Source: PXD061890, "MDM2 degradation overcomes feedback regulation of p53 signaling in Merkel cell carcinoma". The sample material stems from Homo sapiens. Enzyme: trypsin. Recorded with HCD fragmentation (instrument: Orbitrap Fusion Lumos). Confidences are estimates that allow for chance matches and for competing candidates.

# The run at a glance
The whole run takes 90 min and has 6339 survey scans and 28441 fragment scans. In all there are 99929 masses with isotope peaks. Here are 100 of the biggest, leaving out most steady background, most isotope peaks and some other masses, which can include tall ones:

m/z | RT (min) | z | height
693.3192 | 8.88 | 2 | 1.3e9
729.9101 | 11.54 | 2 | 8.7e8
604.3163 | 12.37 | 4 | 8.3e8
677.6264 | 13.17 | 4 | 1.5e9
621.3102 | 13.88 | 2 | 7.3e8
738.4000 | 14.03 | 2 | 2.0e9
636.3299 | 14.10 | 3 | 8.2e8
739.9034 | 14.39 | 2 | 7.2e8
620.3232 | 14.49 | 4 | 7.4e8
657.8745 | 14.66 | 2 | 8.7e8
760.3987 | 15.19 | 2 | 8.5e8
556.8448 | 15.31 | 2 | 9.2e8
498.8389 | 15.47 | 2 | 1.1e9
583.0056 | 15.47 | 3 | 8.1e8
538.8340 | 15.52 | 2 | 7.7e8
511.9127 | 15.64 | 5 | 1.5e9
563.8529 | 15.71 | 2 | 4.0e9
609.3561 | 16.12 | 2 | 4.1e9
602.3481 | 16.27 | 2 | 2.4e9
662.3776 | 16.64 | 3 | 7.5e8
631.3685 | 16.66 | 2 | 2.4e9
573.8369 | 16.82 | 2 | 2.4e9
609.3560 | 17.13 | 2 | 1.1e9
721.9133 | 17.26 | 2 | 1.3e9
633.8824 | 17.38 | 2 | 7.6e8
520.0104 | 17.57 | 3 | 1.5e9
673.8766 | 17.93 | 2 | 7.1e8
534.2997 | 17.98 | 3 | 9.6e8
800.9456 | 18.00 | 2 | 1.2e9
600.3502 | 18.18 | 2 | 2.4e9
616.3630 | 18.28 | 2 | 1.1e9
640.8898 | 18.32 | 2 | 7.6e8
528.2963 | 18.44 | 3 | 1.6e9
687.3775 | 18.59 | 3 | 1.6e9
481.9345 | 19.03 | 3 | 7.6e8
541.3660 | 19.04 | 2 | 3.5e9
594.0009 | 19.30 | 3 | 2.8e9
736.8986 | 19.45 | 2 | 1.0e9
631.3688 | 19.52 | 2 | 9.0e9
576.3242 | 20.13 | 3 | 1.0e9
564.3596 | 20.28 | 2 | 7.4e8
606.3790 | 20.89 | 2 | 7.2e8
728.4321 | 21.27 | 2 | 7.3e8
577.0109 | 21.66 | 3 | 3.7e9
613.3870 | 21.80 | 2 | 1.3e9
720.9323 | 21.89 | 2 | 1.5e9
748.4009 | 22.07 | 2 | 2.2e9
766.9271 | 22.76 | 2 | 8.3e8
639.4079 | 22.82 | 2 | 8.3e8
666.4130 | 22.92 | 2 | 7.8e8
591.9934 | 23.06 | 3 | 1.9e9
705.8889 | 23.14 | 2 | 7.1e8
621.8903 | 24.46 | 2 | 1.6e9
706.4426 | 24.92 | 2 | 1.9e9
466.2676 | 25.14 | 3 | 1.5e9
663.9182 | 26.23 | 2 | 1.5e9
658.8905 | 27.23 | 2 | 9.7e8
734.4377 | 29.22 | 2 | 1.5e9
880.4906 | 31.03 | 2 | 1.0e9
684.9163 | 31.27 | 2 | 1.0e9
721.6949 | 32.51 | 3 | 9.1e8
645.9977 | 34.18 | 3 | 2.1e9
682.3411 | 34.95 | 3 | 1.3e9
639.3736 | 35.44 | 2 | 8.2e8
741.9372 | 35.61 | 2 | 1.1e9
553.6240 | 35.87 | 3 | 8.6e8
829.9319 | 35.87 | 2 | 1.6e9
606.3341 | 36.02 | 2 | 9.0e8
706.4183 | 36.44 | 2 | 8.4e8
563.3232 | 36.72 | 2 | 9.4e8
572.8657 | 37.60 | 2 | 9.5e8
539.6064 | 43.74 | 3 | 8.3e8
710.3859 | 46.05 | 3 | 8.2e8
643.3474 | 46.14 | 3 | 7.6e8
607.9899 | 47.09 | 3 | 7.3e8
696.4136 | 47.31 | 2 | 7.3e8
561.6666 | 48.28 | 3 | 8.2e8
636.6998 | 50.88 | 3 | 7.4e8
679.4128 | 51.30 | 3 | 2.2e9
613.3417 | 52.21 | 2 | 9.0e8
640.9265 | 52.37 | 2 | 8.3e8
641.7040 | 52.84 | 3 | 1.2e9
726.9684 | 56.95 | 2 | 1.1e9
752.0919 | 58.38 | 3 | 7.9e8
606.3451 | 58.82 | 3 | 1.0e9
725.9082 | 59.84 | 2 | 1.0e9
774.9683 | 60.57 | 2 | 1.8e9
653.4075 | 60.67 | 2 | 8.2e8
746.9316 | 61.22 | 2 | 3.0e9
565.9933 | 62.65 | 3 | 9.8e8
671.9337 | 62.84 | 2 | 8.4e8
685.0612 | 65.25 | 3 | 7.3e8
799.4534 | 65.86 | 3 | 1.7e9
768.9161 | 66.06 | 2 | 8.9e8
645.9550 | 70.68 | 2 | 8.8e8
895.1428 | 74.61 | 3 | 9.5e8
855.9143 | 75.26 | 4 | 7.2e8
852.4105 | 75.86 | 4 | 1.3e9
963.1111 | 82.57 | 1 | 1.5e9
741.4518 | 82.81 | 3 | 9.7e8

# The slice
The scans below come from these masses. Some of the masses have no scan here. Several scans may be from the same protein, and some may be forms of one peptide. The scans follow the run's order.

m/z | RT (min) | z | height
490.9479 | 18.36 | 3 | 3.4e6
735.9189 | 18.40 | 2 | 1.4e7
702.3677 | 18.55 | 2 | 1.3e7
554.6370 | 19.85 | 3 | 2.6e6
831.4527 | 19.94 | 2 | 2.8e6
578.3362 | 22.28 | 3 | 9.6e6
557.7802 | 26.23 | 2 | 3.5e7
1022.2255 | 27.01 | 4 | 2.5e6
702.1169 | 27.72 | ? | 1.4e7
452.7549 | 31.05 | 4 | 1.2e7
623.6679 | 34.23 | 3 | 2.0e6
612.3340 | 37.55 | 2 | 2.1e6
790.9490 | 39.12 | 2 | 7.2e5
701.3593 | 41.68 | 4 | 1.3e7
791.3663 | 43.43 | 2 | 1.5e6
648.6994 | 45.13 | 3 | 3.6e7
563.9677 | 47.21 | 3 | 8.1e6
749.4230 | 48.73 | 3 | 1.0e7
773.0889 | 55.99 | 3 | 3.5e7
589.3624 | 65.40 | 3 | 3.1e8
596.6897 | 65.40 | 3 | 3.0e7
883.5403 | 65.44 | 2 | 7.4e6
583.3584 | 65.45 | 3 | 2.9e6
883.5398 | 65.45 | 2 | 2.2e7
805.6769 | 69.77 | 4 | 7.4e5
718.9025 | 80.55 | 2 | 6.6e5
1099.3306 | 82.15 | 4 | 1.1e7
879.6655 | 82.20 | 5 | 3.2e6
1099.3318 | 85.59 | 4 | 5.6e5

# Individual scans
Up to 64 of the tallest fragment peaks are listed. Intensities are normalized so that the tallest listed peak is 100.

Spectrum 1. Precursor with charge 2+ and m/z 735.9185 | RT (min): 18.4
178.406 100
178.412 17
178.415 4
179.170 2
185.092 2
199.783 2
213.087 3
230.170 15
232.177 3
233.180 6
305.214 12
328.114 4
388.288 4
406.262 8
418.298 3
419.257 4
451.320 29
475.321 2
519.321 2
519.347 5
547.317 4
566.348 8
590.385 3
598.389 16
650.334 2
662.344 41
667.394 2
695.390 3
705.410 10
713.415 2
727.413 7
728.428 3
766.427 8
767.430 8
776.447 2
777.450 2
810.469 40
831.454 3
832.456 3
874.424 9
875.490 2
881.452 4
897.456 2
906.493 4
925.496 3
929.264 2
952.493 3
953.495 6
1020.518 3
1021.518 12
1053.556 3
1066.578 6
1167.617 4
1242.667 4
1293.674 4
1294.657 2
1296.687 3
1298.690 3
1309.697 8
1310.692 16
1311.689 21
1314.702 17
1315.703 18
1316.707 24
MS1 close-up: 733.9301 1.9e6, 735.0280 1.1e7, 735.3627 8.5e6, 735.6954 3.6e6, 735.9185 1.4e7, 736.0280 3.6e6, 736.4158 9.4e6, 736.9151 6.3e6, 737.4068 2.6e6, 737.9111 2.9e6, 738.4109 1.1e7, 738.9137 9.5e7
Ions assigned:
y1+: 451.32
y2+: 566.35
y3+: 695.39
y4+: 766.43
y5+: 881.45
y6+: 952.49
b1+: 406.26
b2+: 519.35
b3+: 590.39
b4+: 705.41
b5+: 776.45
b7+: 1020.52
cleaved tag: 305.21
Leading candidate: (+304.21)-TLADAEDK(+304.21)
Estimated confidence: 99%
Likely interfering peptide: (+304.21)-NGADPDFK(+304.21) (2+, m/z 736.41): b3+ 547.32, y2+ 598.39, b4+ 662.34, y3+ 713.42, y4+ 810.47, b6+ 874.42, y5+ 925.50, y7+ 1053.56

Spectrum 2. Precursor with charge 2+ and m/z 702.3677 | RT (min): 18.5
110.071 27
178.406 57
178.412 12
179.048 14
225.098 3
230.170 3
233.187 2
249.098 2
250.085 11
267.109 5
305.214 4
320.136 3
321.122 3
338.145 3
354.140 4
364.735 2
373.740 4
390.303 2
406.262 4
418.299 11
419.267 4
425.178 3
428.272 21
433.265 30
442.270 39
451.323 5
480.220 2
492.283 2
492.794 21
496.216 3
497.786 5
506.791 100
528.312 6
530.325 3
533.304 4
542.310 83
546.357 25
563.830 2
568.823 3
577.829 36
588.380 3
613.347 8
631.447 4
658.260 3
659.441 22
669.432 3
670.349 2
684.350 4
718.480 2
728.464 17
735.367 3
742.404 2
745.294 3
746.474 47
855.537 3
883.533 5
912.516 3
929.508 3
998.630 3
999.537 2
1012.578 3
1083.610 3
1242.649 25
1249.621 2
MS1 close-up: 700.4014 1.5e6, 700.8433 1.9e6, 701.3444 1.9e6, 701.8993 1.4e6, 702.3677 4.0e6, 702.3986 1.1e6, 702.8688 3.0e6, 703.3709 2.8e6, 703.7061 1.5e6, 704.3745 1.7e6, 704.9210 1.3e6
Ions assigned:
y1+: 179.05
y2+: 250.09
y3+: 321.12
y6+: 658.26
y7+: 745.29
b1+: 418.30
b2+: 546.36
b3+: 659.44
b4+: 746.47
b5+: 883.53
b5++: 442.27
b6+: 1012.58
b6++: 506.79
b7+: 1083.61
b7++: 542.31
b8++: 577.83
b9++: 613.35
b4-H2O+: 728.46
b5-H2O++: 433.27
b6-H2O++: 497.79
b7-H2O++: 533.30
b8-H2O++: 568.82
a1+: 390.30
a3+: 631.45
a4+: 718.48
a5+: 855.54
int SH: 225.10
int HE-H2O: 249.10
int HE: 267.11
int HEA-H2O: 320.14
int HEA: 338.15
int SHE: 354.14
int SHEA: 425.18
imm. H: 110.07
cleaved tag: 305.21
Leading candidate: (+304.21)-LQISHEAAAC(+57.02)
Estimated confidence: 99%

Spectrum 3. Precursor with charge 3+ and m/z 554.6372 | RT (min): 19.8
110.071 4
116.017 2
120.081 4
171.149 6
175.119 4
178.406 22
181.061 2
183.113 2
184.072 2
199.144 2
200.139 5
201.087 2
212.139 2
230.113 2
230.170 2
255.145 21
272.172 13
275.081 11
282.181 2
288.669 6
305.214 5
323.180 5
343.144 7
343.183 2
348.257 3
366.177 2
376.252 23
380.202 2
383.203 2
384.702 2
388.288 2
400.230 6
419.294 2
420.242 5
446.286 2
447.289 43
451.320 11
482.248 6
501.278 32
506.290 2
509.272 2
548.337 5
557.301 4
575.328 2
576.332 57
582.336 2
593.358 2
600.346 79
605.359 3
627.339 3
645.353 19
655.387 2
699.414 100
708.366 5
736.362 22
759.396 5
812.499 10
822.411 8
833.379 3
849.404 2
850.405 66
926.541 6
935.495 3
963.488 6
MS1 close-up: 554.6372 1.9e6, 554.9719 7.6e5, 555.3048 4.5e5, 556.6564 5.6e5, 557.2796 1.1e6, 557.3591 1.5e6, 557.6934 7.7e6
Ions assigned:
y1+: 175.12
y2+: 272.17
y3+: 400.23
y4+: 501.28
y5+: 600.35
y6+: 699.41
y7+: 812.50
y8+: 926.54
b1+: 376.25
b2+: 447.29
b3+: 576.33
b4+: 736.36
b5+: 850.41
b6+: 963.49
y2-NH3+: 255.15
y3-NH3+: 383.20
y5-H2O+: 582.34
b5-NH3+: 833.38
a1+: 348.26
a2+: 419.29
a3+: 548.34
a4+: 708.37
a5+: 822.41
a6+: 935.50
int VV-CO: 171.15
int VV: 199.14
int AE: 201.09
int TQ: 230.11
int C(+57.02)N: 275.08
cleaved tag: 305.21
Leading candidate: (+304.21)-AAEC(+57.02)NIVVTQPR
Estimated confidence: 99%

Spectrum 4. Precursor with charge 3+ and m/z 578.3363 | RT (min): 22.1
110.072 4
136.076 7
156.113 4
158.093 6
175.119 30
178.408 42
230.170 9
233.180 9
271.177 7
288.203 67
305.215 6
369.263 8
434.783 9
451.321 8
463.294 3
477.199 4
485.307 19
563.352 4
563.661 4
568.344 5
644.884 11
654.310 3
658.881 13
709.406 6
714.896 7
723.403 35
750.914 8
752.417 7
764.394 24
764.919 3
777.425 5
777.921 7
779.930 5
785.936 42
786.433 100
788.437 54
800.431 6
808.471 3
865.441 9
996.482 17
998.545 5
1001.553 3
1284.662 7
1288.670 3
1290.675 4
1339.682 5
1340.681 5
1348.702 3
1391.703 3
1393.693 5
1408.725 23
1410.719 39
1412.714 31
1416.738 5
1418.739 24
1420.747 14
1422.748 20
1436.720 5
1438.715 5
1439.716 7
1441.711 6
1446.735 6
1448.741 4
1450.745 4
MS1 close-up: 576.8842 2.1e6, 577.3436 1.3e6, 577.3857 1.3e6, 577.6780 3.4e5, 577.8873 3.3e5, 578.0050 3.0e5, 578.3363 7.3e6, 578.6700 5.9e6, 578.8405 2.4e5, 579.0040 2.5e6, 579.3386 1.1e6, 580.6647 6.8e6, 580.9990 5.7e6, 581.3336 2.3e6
Ions assigned:
y1+: 175.12
y2+: 288.20
y6+: 764.39
y7+: 865.44
y8+: 996.48
b1++: 369.26
b2++: 434.78
b3++: 485.31
b6++: 658.88
b7++: 723.40
y1-NH3+: 158.09
y2-NH3+: 271.18
b5-H2O++: 568.34
int PSYE: 477.20
imm. Y: 136.08
cleaved tag: 305.22
Leading candidate: (+304.21)-K(+304.21)MTPSYEIR
Estimated confidence: 99%

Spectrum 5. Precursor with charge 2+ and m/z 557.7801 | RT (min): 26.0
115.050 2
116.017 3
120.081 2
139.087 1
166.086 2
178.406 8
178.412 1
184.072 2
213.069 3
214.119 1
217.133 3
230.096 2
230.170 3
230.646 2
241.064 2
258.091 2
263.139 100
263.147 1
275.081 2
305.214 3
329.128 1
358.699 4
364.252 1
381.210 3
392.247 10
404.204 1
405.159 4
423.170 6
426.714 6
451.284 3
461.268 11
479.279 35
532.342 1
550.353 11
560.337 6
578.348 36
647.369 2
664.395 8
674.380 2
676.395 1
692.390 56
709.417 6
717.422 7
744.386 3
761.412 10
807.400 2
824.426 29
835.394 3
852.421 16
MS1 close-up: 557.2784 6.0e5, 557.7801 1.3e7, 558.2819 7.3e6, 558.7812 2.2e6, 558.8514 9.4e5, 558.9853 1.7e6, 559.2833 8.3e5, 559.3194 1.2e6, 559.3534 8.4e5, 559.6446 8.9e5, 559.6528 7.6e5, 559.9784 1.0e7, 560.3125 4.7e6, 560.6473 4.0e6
Ions assigned:
y1+: 166.09
y2+: 263.14
y3+: 423.17
b1+: 392.25
b2+: 479.28
b3+: 578.35
b4+: 692.39
b5+: 852.42
y3-H2O+: 405.16
b2-H2O+: 461.27
b3-H2O+: 560.34
b4-H2O+: 674.38
b5-NH3+: 835.39
a1+: 364.25
a2+: 451.28
a3+: 550.35
a4+: 664.40
a5+: 824.43
int VN: 214.12
int C(+57.02)P-CO: 230.10
int C(+57.02)P: 258.09
int NC(+57.02): 275.08
imm. F: 120.08
cleaved tag: 305.21
Leading candidate: (+304.21)-SSVNC(+57.02)PF
Estimated confidence: 99%

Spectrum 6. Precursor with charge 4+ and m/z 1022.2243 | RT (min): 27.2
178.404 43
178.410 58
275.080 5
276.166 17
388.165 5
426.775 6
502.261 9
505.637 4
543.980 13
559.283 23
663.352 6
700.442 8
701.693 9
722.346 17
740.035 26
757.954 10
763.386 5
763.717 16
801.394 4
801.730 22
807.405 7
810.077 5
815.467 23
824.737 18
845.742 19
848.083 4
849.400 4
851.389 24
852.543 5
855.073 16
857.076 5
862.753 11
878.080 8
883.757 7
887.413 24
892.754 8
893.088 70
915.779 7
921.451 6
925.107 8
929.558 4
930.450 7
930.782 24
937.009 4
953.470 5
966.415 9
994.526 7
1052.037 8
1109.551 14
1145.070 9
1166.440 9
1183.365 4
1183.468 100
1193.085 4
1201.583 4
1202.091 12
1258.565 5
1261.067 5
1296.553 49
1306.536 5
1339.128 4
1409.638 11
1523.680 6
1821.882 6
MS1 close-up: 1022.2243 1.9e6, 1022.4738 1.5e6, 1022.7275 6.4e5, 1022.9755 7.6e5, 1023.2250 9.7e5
Ions assigned:
y2+: 276.17
y4+: 502.26
y5+: 559.28
y6+: 722.35
y7+: 851.39
y8+: 966.42
y10+: 1183.47
y11+: 1296.55
y12+: 1409.64
y13+: 1523.68
b2+: 852.54
b2++: 426.78
b4++: 700.44
b5++: 757.95
b5+++: 505.64
b6++: 815.47
b6+++: 543.98
b9++: 937.01
b10++: 994.53
b10+++: 663.35
b11++: 1052.04
b11+++: 701.69
b12++: 1109.55
b12+++: 740.04
b13++: 1145.07
b13+++: 763.72
b14++: 1202.09
b14+++: 801.73
b15+++: 855.07
b16++: 1339.13
b16+++: 893.09
b17+++: 930.78
y10-NH3+: 1166.44
b14-H2O++: 1193.09
int NC(+57.02): 275.08
int C(+57.02)NL: 388.17
Leading candidate: (+304.21)-K(+304.21)DK(+304.21)DDDGGEDDDANC(+57.02)NLIC(+57.02)GDEYGPETR
Estimated confidence: 99%

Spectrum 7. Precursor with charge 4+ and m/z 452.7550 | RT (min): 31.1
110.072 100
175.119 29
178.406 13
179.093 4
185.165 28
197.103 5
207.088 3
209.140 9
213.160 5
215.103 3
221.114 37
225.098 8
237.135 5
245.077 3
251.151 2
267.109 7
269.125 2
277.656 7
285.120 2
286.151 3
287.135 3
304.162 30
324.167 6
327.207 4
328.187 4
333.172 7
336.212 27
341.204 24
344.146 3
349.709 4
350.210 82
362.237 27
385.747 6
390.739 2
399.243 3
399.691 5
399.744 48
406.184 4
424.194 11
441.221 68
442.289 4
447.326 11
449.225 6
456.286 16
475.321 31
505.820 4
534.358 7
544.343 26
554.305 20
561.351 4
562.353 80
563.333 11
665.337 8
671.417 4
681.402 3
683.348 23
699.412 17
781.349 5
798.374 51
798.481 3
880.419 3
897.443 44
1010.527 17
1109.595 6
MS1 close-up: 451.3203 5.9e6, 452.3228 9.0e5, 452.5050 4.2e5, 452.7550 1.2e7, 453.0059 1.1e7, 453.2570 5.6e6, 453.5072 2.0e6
Ions assigned:
y1+: 175.12
y2+: 304.16
y3+: 441.22
y3++: 221.11
y4+: 554.31
y4++: 277.66
y5+: 683.35
y6+: 798.37
y6++: 399.69
y7+: 897.44
y7++: 449.23
y8+: 1010.53
y9+: 1109.60
b1+: 362.24
b2+: 475.32
b3+: 562.35
b4+: 699.41
b4++: 350.21
b5+: 798.48
b5++: 399.74
b6++: 456.29
b7++: 505.82
b8++: 563.33
y2-H2O+: 286.15
y2-NH3+: 287.14
y3-NH3+: 424.19
y5-H2O+: 665.34
y5-H2O++: 333.17
y6-NH3+: 781.35
y7-NH3+: 880.42
b3-H2O+: 544.34
b4-H2O+: 681.40
b4-H2O++: 341.20
b5-H2O++: 390.74
a2+: 447.33
a3+: 534.36
a4+: 671.42
int VI-CO: 185.17
int SH-CO: 197.10
int SH-H2O: 207.09
int HV-CO: 209.14
int VI: 213.16
int VD: 215.10
int SH: 225.10
int HV: 237.14
int DE: 245.08
int IH: 251.15
int HE: 267.11
int SHV: 324.17
int IVD: 328.19
int VDE: 344.15
imm. H: 110.07
Leading candidate: (+304.21)-GISHVIVDEIHER
Estimated confidence: 99%

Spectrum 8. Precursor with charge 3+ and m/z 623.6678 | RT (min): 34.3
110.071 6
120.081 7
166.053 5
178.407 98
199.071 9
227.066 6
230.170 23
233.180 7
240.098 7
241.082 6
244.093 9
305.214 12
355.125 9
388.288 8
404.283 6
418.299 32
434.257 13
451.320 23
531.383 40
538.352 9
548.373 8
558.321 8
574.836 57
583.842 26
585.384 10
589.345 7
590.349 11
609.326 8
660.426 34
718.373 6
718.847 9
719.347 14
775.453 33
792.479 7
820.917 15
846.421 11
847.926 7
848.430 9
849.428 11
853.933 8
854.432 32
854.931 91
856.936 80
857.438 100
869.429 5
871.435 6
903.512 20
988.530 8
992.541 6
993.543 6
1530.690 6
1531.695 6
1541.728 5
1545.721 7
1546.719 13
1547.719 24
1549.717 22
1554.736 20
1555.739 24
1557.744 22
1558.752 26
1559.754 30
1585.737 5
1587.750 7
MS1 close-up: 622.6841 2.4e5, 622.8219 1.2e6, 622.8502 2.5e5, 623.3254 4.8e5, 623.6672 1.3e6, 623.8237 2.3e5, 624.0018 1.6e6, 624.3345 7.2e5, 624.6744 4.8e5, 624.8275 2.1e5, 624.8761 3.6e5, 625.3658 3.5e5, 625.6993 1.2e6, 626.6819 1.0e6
Ions assigned: none made
Leading candidate: no reliable match

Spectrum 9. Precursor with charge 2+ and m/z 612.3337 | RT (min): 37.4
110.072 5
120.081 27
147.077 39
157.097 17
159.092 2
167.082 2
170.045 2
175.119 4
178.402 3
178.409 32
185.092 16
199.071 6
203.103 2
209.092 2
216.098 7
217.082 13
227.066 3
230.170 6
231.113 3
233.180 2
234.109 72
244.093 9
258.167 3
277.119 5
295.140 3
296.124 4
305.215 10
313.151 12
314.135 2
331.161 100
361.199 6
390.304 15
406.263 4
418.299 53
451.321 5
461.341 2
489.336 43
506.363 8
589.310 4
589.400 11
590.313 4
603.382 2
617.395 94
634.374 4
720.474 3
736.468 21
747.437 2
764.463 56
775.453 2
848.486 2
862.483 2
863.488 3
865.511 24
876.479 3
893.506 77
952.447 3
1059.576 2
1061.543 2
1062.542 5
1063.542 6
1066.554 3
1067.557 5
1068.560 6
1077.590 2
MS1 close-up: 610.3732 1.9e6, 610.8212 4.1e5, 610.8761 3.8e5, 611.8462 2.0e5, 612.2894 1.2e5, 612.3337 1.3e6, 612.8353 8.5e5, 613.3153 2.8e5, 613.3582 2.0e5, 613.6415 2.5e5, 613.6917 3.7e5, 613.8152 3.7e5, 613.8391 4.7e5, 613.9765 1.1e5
Ions assigned:
y1+: 147.08
y2+: 234.11
y3+: 331.16
b1+: 418.30
b2+: 489.34
b3+: 617.40
b4+: 764.46
b5+: 893.51
b7+: 1077.59
y2-H2O+: 216.10
y2-NH3+: 217.08
y3-H2O+: 313.15
y3-NH3+: 314.14
b4-NH3+: 747.44
b5-NH3+: 876.48
b7-H2O+: 1059.58
a1+: 390.30
a2+: 461.34
a3+: 589.40
a4+: 736.47
a5+: 865.51
int PS-CO: 157.10
int PS-H2O: 167.08
int PS: 185.09
int FE: 277.12
imm. F: 120.08
cleaved tag: 305.22
Leading candidate: (+304.21)-LAQFEPSQ
Estimated confidence: 99%

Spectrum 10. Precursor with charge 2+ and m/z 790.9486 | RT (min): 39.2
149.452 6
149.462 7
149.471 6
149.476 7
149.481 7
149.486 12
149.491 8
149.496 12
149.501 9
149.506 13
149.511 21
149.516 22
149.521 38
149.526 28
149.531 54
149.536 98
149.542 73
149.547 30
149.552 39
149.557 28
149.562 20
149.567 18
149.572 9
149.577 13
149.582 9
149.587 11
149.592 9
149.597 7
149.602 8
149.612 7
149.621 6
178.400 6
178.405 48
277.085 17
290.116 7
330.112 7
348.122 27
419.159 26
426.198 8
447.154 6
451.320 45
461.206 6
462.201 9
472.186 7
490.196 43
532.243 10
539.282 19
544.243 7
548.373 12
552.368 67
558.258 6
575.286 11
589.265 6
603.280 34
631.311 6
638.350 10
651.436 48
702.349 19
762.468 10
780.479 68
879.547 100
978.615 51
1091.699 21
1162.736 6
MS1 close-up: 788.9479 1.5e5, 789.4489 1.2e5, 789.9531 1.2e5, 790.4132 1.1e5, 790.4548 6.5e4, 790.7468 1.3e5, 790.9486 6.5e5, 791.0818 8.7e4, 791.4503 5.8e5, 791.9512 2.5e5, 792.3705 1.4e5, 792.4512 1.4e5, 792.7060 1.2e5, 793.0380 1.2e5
Ions assigned:
y1+: 451.32
y2+: 552.37
y3+: 651.44
y4+: 780.48
y5+: 879.55
y6+: 978.62
y7+: 1091.70
y8+: 1162.74
b3+: 290.12
b4+: 419.16
b5+: 490.20
b6+: 603.28
b7+: 702.35
y4-H2O+: 762.47
b5-CH4SO+: 426.20
b5-H2O+: 472.19
b6-CH4SO+: 539.28
b7-CH4SO+: 638.35
a5+: 462.20
a6+: 575.29
int AM(+15.99)E-H2O: 330.11
int AM(+15.99)E: 348.12
int M(+15.99)EAL: 461.21
Leading candidate: AAM(+15.99)EALVVEVTK(+304.21)
Estimated confidence: 99%

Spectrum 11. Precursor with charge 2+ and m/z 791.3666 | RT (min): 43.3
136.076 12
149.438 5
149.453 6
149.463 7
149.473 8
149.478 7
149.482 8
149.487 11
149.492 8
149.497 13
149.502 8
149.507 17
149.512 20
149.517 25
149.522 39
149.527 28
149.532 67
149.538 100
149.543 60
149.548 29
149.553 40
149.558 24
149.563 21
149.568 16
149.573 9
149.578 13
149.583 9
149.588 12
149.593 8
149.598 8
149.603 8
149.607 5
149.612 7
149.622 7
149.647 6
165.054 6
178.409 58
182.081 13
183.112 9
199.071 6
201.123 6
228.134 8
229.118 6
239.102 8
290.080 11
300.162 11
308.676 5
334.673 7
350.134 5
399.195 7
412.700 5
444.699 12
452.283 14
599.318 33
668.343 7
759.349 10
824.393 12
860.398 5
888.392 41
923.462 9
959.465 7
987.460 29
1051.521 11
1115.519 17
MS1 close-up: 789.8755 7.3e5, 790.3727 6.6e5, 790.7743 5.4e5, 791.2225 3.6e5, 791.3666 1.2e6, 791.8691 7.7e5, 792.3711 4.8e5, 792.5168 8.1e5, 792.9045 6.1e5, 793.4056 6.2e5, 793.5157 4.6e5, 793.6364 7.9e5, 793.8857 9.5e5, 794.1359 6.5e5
Ions assigned:
y1+: 182.08
y2+: 239.10
b1+: 452.28
b2+: 599.32
b3+: 759.35
b4+: 888.39
b5+: 987.46
b6+: 1115.52
y3-H2O+: 350.13
b4-CH4SO+: 824.39
b5-CH4SO+: 923.46
b6-CH4SO+: 1051.52
a4+: 860.40
a5+: 959.47
imm. Y: 136.08
Leading candidate: (+304.21)-FM(+15.99)C(+57.02)EVQVEGY
Estimated confidence: 99%

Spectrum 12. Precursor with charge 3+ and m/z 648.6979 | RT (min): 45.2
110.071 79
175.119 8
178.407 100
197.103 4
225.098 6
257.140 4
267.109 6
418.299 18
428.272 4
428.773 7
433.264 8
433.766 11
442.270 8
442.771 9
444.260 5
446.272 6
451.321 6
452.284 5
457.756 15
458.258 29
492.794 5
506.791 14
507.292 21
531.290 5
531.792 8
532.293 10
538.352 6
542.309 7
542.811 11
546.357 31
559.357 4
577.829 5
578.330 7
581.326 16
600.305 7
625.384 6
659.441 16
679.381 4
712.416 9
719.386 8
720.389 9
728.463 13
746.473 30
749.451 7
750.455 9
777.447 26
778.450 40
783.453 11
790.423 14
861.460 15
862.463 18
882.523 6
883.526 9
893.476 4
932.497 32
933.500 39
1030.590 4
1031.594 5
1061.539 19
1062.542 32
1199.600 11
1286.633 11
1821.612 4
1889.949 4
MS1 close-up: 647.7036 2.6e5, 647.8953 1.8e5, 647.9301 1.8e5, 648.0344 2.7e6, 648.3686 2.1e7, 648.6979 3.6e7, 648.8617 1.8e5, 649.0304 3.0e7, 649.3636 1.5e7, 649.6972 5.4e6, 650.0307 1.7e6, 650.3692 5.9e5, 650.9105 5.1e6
Compared with scan 2, this peptide measures about 540.35 Da heavier. Recurring here: scan 2's b2+, b3+, b4+, b5+, b5++, b6++, b7++ and b8++. Moved by the same mass: that scan's y1+ to 719.39 (y6+ here), y2+ to 790.42 (y7+ here), y3+ to 861.46 (y8+ here).
Ions assigned:
y1+: 175.12
y4+: 446.27
y5+: 559.36
y6+: 719.39
y7+: 790.42
y8+: 861.46
y9+: 932.50
y10+: 1061.54
b1+: 418.30
b2+: 546.36
b3+: 659.44
b4+: 746.47
b5+: 883.53
b5++: 442.27
b6++: 506.79
b7++: 542.31
b8++: 577.83
b4-H2O+: 728.46
b5-H2O++: 433.26
imm. H: 110.07
b5++ iso1: 442.77
Leading candidate: (+304.21)-LQISHEAAAC(+57.02)ITGLR
Estimated confidence: 90%
Likely interfering peptide: (+304.21)-FEPVHFVASSSK(+304.21) (3+, m/z 648.37): y1+ 451.32, y2+ 538.35, b2+ 581.33, y3+ 625.38, y4+ 712.42, b4+ 777.45, y5+ 783.45, y6+ 882.52

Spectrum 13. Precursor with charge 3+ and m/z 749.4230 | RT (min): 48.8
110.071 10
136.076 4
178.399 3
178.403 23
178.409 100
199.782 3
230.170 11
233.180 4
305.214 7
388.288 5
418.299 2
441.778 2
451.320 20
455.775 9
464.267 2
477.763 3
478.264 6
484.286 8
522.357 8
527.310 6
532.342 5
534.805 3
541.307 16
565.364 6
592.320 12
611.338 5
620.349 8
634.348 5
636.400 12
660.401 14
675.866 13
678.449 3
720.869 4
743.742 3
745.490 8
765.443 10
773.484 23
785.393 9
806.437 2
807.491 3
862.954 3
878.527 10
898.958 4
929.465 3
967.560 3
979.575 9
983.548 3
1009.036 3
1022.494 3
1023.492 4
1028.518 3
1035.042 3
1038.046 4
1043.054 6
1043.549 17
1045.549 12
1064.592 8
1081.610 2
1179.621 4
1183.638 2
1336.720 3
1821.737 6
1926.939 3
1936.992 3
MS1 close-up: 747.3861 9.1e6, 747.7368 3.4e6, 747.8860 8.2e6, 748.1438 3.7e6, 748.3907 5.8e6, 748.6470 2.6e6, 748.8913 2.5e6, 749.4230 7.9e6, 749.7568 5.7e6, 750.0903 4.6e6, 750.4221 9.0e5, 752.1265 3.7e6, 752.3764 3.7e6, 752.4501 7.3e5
Ions assigned:
y1+: 451.32
y2+: 522.36
y3+: 636.40
y4+: 765.44
y5+: 878.53
y6+: 979.58
y9+: 1336.72
b1+: 418.30
b2+: 532.34
b4+: 660.40
b5+: 773.48
b6++: 455.78
b7+: 967.56
b7++: 484.29
b8+: 1081.61
b8++: 541.31
b9++: 634.35
b13++: 862.95
b10-H2O++: 675.87
a5+: 745.49
p-NH3+++: 743.74
imm. H: 110.07
cleaved tag: 305.21
Leading candidate: (+304.21)-LNAGLHGNWTLENAK(+304.21)
Estimated confidence: 99%

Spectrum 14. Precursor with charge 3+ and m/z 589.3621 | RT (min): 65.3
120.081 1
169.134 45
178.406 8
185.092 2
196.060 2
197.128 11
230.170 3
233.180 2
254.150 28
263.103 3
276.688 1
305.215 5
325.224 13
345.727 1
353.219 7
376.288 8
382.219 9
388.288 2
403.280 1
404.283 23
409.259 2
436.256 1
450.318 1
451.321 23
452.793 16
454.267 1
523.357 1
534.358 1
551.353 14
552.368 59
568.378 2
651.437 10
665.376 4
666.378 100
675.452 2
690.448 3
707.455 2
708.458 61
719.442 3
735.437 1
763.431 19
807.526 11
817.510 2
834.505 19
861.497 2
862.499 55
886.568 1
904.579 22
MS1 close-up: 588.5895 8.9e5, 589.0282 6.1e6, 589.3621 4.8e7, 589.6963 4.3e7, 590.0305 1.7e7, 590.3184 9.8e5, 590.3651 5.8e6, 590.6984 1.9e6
Ions assigned:
y1+: 451.32
y2+: 552.37
y2++: 276.69
y3+: 651.44
y4+: 708.46
y5+: 807.53
y6+: 904.58
y6++: 452.79
b1+: 404.28
b2+: 551.35
b3+: 666.38
b4+: 763.43
b5+: 862.50
y2-H2O+: 534.36
y4-H2O+: 690.45
y4-H2O++: 345.73
y6-H2O+: 886.57
a1+: 376.29
a2+: 523.36
a4+: 735.44
a5+: 834.51
int PV-CO: 169.13
int PV: 197.13
int PVG: 254.15
int FD: 263.10
int VPVG: 353.22
int PVGVT: 454.27
imm. F: 120.08
cleaved tag: 305.22
Leading candidate: (+304.21)-VFDPVPVGVTK(+304.21)
Estimated confidence: 99%

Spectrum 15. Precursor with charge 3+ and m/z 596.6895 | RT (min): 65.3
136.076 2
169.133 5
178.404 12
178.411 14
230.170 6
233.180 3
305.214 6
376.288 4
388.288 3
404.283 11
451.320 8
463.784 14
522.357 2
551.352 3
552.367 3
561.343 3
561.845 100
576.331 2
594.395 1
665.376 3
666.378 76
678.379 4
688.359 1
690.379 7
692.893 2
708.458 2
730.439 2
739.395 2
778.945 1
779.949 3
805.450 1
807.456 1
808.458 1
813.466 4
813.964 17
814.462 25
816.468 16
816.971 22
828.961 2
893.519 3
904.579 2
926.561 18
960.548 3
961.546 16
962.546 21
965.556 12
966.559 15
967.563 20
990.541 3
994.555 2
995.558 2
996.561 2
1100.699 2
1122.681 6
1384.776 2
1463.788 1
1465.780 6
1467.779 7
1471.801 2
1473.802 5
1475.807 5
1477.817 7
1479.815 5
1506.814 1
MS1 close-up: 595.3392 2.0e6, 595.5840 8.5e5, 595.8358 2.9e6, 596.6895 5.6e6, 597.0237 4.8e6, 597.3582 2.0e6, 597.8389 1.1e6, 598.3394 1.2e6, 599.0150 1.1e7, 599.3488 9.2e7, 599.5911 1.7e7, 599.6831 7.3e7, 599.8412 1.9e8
Ions assigned: none made
Leading candidate: not identified

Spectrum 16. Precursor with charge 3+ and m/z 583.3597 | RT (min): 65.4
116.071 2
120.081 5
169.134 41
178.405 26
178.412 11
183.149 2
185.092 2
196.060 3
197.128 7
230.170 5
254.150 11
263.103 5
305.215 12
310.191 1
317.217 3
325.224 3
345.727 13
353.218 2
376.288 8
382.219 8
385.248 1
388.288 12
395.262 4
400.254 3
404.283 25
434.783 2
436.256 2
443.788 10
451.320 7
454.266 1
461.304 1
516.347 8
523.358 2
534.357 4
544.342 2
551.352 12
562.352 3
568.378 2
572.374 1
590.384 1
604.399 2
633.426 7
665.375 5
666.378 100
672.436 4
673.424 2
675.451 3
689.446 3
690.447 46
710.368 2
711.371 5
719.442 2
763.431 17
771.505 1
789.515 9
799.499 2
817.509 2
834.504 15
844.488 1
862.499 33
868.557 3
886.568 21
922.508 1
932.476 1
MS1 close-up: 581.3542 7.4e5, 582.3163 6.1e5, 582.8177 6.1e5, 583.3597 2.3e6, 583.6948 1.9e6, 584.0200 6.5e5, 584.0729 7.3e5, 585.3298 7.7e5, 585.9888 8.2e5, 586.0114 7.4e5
Relative to scan 14, the neutral mass is about 18.01 Da lighter. The peaks in common include scan 14's b1+, b2+, b3+, b4+, b5+ and y1+. Shifted by that mass: that scan's y2+ to 534.36, y3+ to 633.43, y4+ to 690.45, y5+ to 789.52, y6+ to 886.57.
Ions assigned:
y1+: 451.32
y2+: 534.36
y3+: 633.43
y3++: 317.22
y4+: 690.45
y4++: 345.73
y5+: 789.52
y5++: 395.26
y6+: 886.57
y6++: 443.79
b1+: 404.28
b2+: 551.35
b3+: 666.38
b4+: 763.43
b5+: 862.50
y2-H2O+: 516.35
y4-H2O+: 672.44
y4-NH3+: 673.42
y5-H2O+: 771.51
y6-H2O+: 868.56
y6-H2O++: 434.78
b5-H2O+: 844.49
a1+: 376.29
a2+: 523.36
a5+: 834.50
int PV-CO: 169.13
int PV: 197.13
int PVG: 254.15
int FD: 263.10
int VPVG: 353.22
int PVGVT(-18.01): 436.26
imm. F: 120.08
cleaved tag: 305.22
Leading candidate: (+304.21)-VFDPVPVGVT(-18.01)K(+304.21)
Estimated confidence: 90%

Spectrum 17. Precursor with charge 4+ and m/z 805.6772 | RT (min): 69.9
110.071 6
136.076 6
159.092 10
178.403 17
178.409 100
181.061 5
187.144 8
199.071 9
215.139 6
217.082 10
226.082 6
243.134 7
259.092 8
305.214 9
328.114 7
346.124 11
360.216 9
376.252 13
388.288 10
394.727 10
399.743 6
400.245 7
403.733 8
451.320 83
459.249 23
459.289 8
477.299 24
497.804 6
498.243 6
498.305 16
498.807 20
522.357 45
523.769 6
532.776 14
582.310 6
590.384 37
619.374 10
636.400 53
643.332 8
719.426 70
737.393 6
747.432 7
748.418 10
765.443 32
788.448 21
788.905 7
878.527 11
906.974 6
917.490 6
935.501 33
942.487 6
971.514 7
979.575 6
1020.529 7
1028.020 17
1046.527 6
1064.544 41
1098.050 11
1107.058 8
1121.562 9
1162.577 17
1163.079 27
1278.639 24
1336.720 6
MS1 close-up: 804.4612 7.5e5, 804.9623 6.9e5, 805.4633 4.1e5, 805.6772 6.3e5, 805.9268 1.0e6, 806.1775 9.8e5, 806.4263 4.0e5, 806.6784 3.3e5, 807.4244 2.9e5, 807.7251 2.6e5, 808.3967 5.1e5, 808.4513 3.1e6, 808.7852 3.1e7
Compared with scan 13, the neutral mass is about 973.43 Da heavier. The peaks in common include scan 13's y1+, y2+, y3+, y4+, y5+, y6+ and y9+. Shifted by that mass, divided by the ion's charge: scan 13's b6++ to 942.49 (b15++ here), b8++ to 1028.02 (b17++ here).
Ions assigned:
y1+: 451.32
y2+: 522.36
y3+: 636.40
y4+: 765.44
y5+: 878.53
y6+: 979.58
y9+: 1336.72
y10++: 737.39
b1+: 376.25
b2+: 477.30
b3+: 590.38
b4+: 719.43
b6+: 935.50
b7+: 1064.54
b9+: 1278.64
b15++: 942.49
b17++: 1028.02
y3-NH3+: 619.37
y4-H2O+: 747.43
y4-NH3+: 748.42
y16-NH3++: 1020.53
b2-H2O+: 459.29
b5-H2O+: 788.45
b6-H2O+: 917.49
b7-H2O+: 1046.53
b19-H2O++: 1162.58
b19-NH3++: 1163.08
int TL-CO: 187.14
int ES-H2O: 199.07
int TL: 215.14
int ES: 217.08
int LE: 243.13
int EE: 259.09
int ESE-H2O: 328.11
int ESE: 346.12
imm. H: 110.07
imm. W: 159.09
cleaved tag: 305.21
Leading candidate: (+304.21)-ATLESEEVDLNAGLHGNWTLENAK(+304.21)
Estimated confidence: 99%

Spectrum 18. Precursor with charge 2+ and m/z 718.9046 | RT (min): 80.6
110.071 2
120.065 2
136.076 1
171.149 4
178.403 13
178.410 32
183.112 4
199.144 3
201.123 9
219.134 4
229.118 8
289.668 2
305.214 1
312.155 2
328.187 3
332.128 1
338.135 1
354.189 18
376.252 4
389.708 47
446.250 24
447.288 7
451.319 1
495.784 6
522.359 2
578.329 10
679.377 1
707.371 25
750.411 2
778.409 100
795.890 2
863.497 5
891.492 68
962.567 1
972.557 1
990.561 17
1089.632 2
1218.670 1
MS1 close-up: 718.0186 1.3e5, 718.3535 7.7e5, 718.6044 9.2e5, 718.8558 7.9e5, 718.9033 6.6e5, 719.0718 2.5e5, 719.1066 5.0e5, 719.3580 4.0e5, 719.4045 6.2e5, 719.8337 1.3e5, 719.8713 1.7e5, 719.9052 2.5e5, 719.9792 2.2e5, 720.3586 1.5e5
Ions assigned:
y1+: 120.07
y2+: 219.13
b1+: 376.25
b2+: 447.29
b3+: 578.33
b4+: 707.37
b5+: 778.41
b6+: 891.49
b7+: 990.56
b8+: 1089.63
b9+: 1218.67
y2-H2O+: 201.12
b7-H2O+: 972.56
a4+: 679.38
a5+: 750.41
a6+: 863.50
a7+: 962.57
int VV-CO: 171.15
int VV: 199.14
int VE: 229.12
int VVE: 328.19
int AME: 332.13
cleaved tag: 305.21
Leading candidate: (+304.21)-AAMEALVVEVT
Estimated confidence: 99%

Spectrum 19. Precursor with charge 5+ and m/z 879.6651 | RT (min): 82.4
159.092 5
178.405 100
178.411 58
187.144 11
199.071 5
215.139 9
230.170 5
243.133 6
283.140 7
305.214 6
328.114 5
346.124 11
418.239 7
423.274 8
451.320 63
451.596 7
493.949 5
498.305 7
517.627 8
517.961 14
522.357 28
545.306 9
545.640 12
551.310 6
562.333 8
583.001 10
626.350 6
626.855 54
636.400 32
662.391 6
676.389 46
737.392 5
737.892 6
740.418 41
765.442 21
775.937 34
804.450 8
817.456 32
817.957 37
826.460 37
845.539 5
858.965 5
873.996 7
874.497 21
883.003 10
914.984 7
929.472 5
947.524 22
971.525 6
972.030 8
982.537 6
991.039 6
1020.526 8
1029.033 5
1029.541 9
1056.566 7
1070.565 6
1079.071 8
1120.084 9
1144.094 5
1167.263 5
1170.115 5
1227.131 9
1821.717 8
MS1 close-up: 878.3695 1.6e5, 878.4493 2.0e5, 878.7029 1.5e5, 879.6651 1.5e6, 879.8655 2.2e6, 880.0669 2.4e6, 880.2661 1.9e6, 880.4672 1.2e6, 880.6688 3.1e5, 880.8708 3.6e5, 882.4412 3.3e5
Relative to scan 17, this peptide measures about 1174.61 Da heavier. Recurring here: that scan's y1+, y2+, y3+, y4+ and y10++.
Ions assigned:
y1+: 451.32
y2+: 522.36
y3+: 636.40
y4+: 765.44
y10++: 737.39
y14++: 914.98
y15++: 971.53
y16++: 1029.03
b3++: 498.31
b4++: 562.33
b5++: 626.86
b6++: 676.39
b7++: 740.42
b8++: 775.94
b9++: 826.46
b10++: 883.00
b11++: 947.52
b12++: 991.04
b14++: 1120.08
b16++: 1227.13
y16-NH3++: 1020.53
b9-H2O++: 817.46
b10-H2O++: 874.00
b10-NH3++: 874.50
int TL-CO: 187.14
int TL: 215.14
int LE: 243.13
int ESE-H2O: 328.11
int ESE: 346.12
imm. W: 159.09
cleaved tag: 305.21
y10++ iso1: 737.89
b9-H2O++ iso1: 817.96
y15++ iso1: 972.03
y16++ iso1: 1029.54
Leading candidate: (+304.21)-K(+304.21)EEQEVQATLESEEVDLNAGLHGNWTLENAK(+304.21)
Estimated confidence: 99%

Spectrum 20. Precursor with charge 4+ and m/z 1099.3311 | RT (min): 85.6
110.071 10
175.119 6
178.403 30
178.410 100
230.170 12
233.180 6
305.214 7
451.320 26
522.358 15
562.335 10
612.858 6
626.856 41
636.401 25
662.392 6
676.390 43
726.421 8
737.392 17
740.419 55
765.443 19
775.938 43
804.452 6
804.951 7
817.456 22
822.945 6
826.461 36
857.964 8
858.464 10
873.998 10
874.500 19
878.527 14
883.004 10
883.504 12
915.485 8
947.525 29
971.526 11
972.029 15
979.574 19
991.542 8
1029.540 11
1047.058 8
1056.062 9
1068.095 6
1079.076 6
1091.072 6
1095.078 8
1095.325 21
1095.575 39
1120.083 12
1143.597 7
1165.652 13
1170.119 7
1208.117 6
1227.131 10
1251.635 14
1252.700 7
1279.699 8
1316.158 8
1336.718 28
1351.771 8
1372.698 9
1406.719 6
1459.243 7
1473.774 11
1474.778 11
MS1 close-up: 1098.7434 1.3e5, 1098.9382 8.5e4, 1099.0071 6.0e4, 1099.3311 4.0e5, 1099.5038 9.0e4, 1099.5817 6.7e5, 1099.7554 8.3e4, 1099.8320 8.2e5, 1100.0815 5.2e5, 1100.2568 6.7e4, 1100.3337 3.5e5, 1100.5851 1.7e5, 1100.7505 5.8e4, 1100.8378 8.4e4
Same neutral mass as scan 19, in a different charge state, but 3 min later. Recurring here: that scan's b14++, b16++, y1+, y2+, y3+, y4+, y10++ and y15++.
Ions assigned:
y1+: 451.32
y2+: 522.36
y3+: 636.40
y4+: 765.44
y5+: 878.53
y6+: 979.57
y7+: 1165.65
y8+: 1279.70
y9+: 1336.72
y10+: 1473.77
y10++: 737.39
y13++: 857.96
y15++: 971.53
b4++: 562.34
b5+: 1252.70
b5++: 626.86
b6+: 1351.77
b6++: 676.39
b7++: 740.42
b8++: 775.94
b9++: 826.46
b10++: 883.00
b11++: 947.53
b14++: 1120.08
b16++: 1227.13
b9-H2O++: 817.46
b10-H2O++: 874.00
b13-NH3++: 1047.06
p-NH3++++: 1095.08
imm. H: 110.07
cleaved tag: 305.21
y13++ iso1: 858.46
b10-H2O++ iso1: 874.50
b10++ iso1: 883.50
y15++ iso1: 972.03
p-NH3++++ iso1: 1095.33
p-NH3++++ iso2: 1095.58
y10+ iso1: 1474.78
Leading candidate: (+304.21)-K(+304.21)EEQEVQATLESEEVDLNAGLHGNWTLENAK(+304.21)
Estimated confidence: 99%

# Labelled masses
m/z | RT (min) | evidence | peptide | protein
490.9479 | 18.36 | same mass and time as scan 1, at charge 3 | (+304.21)-TLADAEDK(+304.21) | MTPAP
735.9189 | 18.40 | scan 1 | (+304.21)-TLADAEDK(+304.21) | MTPAP
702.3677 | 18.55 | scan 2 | (+304.21)-LQISHEAAAC(+57.02) | DHX9
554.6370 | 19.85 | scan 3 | (+304.21)-AAEC(+57.02)NIVVTQPR | DHX9
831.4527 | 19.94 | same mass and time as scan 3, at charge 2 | (+304.21)-AAEC(+57.02)NIVVTQPR | DHX9
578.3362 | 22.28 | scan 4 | (+304.21)-K(+304.21)MTPSYEIR | DHX9
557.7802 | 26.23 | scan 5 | (+304.21)-SSVNC(+57.02)PF | DHX9 (or a close relative)
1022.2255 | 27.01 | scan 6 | (+304.21)-K(+304.21)DK(+304.21)DDDGGEDDDANC(+57.02)NLIC(+57.02)GDEYGPETR | DHX9
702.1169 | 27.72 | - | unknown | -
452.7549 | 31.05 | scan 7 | (+304.21)-GISHVIVDEIHER | DHX9
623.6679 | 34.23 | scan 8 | unknown | -
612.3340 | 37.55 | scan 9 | (+304.21)-LAQFEPSQ | DHX9
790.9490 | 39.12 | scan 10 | AAM(+15.99)EALVVEVTK(+304.21) | DHX9
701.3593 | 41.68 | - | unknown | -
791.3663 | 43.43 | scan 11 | (+304.21)-FM(+15.99)C(+57.02)EVQVEGY | DHX9
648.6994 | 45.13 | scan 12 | (+304.21)-LQISHEAAAC(+57.02)ITGLR | DHX9
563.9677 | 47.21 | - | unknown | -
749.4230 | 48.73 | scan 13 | (+304.21)-LNAGLHGNWTLENAK(+304.21) | DHX9
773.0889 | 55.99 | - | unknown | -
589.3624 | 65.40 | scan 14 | (+304.21)-VFDPVPVGVTK(+304.21) | DHX9
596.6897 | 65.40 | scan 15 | unknown | -
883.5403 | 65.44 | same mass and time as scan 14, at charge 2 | (+304.21)-VFDPVPVGVTK(+304.21) | DHX9
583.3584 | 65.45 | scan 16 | (+304.21)-VFDPVPVGVT(-18.01)K(+304.21) | DHX9
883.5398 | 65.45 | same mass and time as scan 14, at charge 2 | (+304.21)-VFDPVPVGVTK(+304.21) | DHX9
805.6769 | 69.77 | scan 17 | (+304.21)-ATLESEEVDLNAGLHGNWTLENAK(+304.21) | DHX9
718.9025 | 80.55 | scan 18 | (+304.21)-AAMEALVVEVT | DHX9
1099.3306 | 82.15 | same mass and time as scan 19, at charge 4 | (+304.21)-K(+304.21)EEQEVQATLESEEVDLNAGLHGNWTLENAK(+304.21) | DHX9
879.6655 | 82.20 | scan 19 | (+304.21)-K(+304.21)EEQEVQATLESEEVDLNAGLHGNWTLENAK(+304.21) | DHX9
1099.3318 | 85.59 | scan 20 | (+304.21)-K(+304.21)EEQEVQATLESEEVDLNAGLHGNWTLENAK(+304.21) | DHX9

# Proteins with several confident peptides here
- Scans 2, 3, 4, 5, 6, 7, 9, 10, 11, 12, 13, 14, 16, 17, 18, 19 and 20: 15 peptides of ATP-dependent RNA helicase A (DHX9, Q08211). These scans cover residues 16-24, 34-43, 152-182, 315-322, 435-446, 504-516, 594-621, 698-708, 1025-1031 and 1090-1116 of its 1270 residues. 1 of the peptides could also come from a close relative.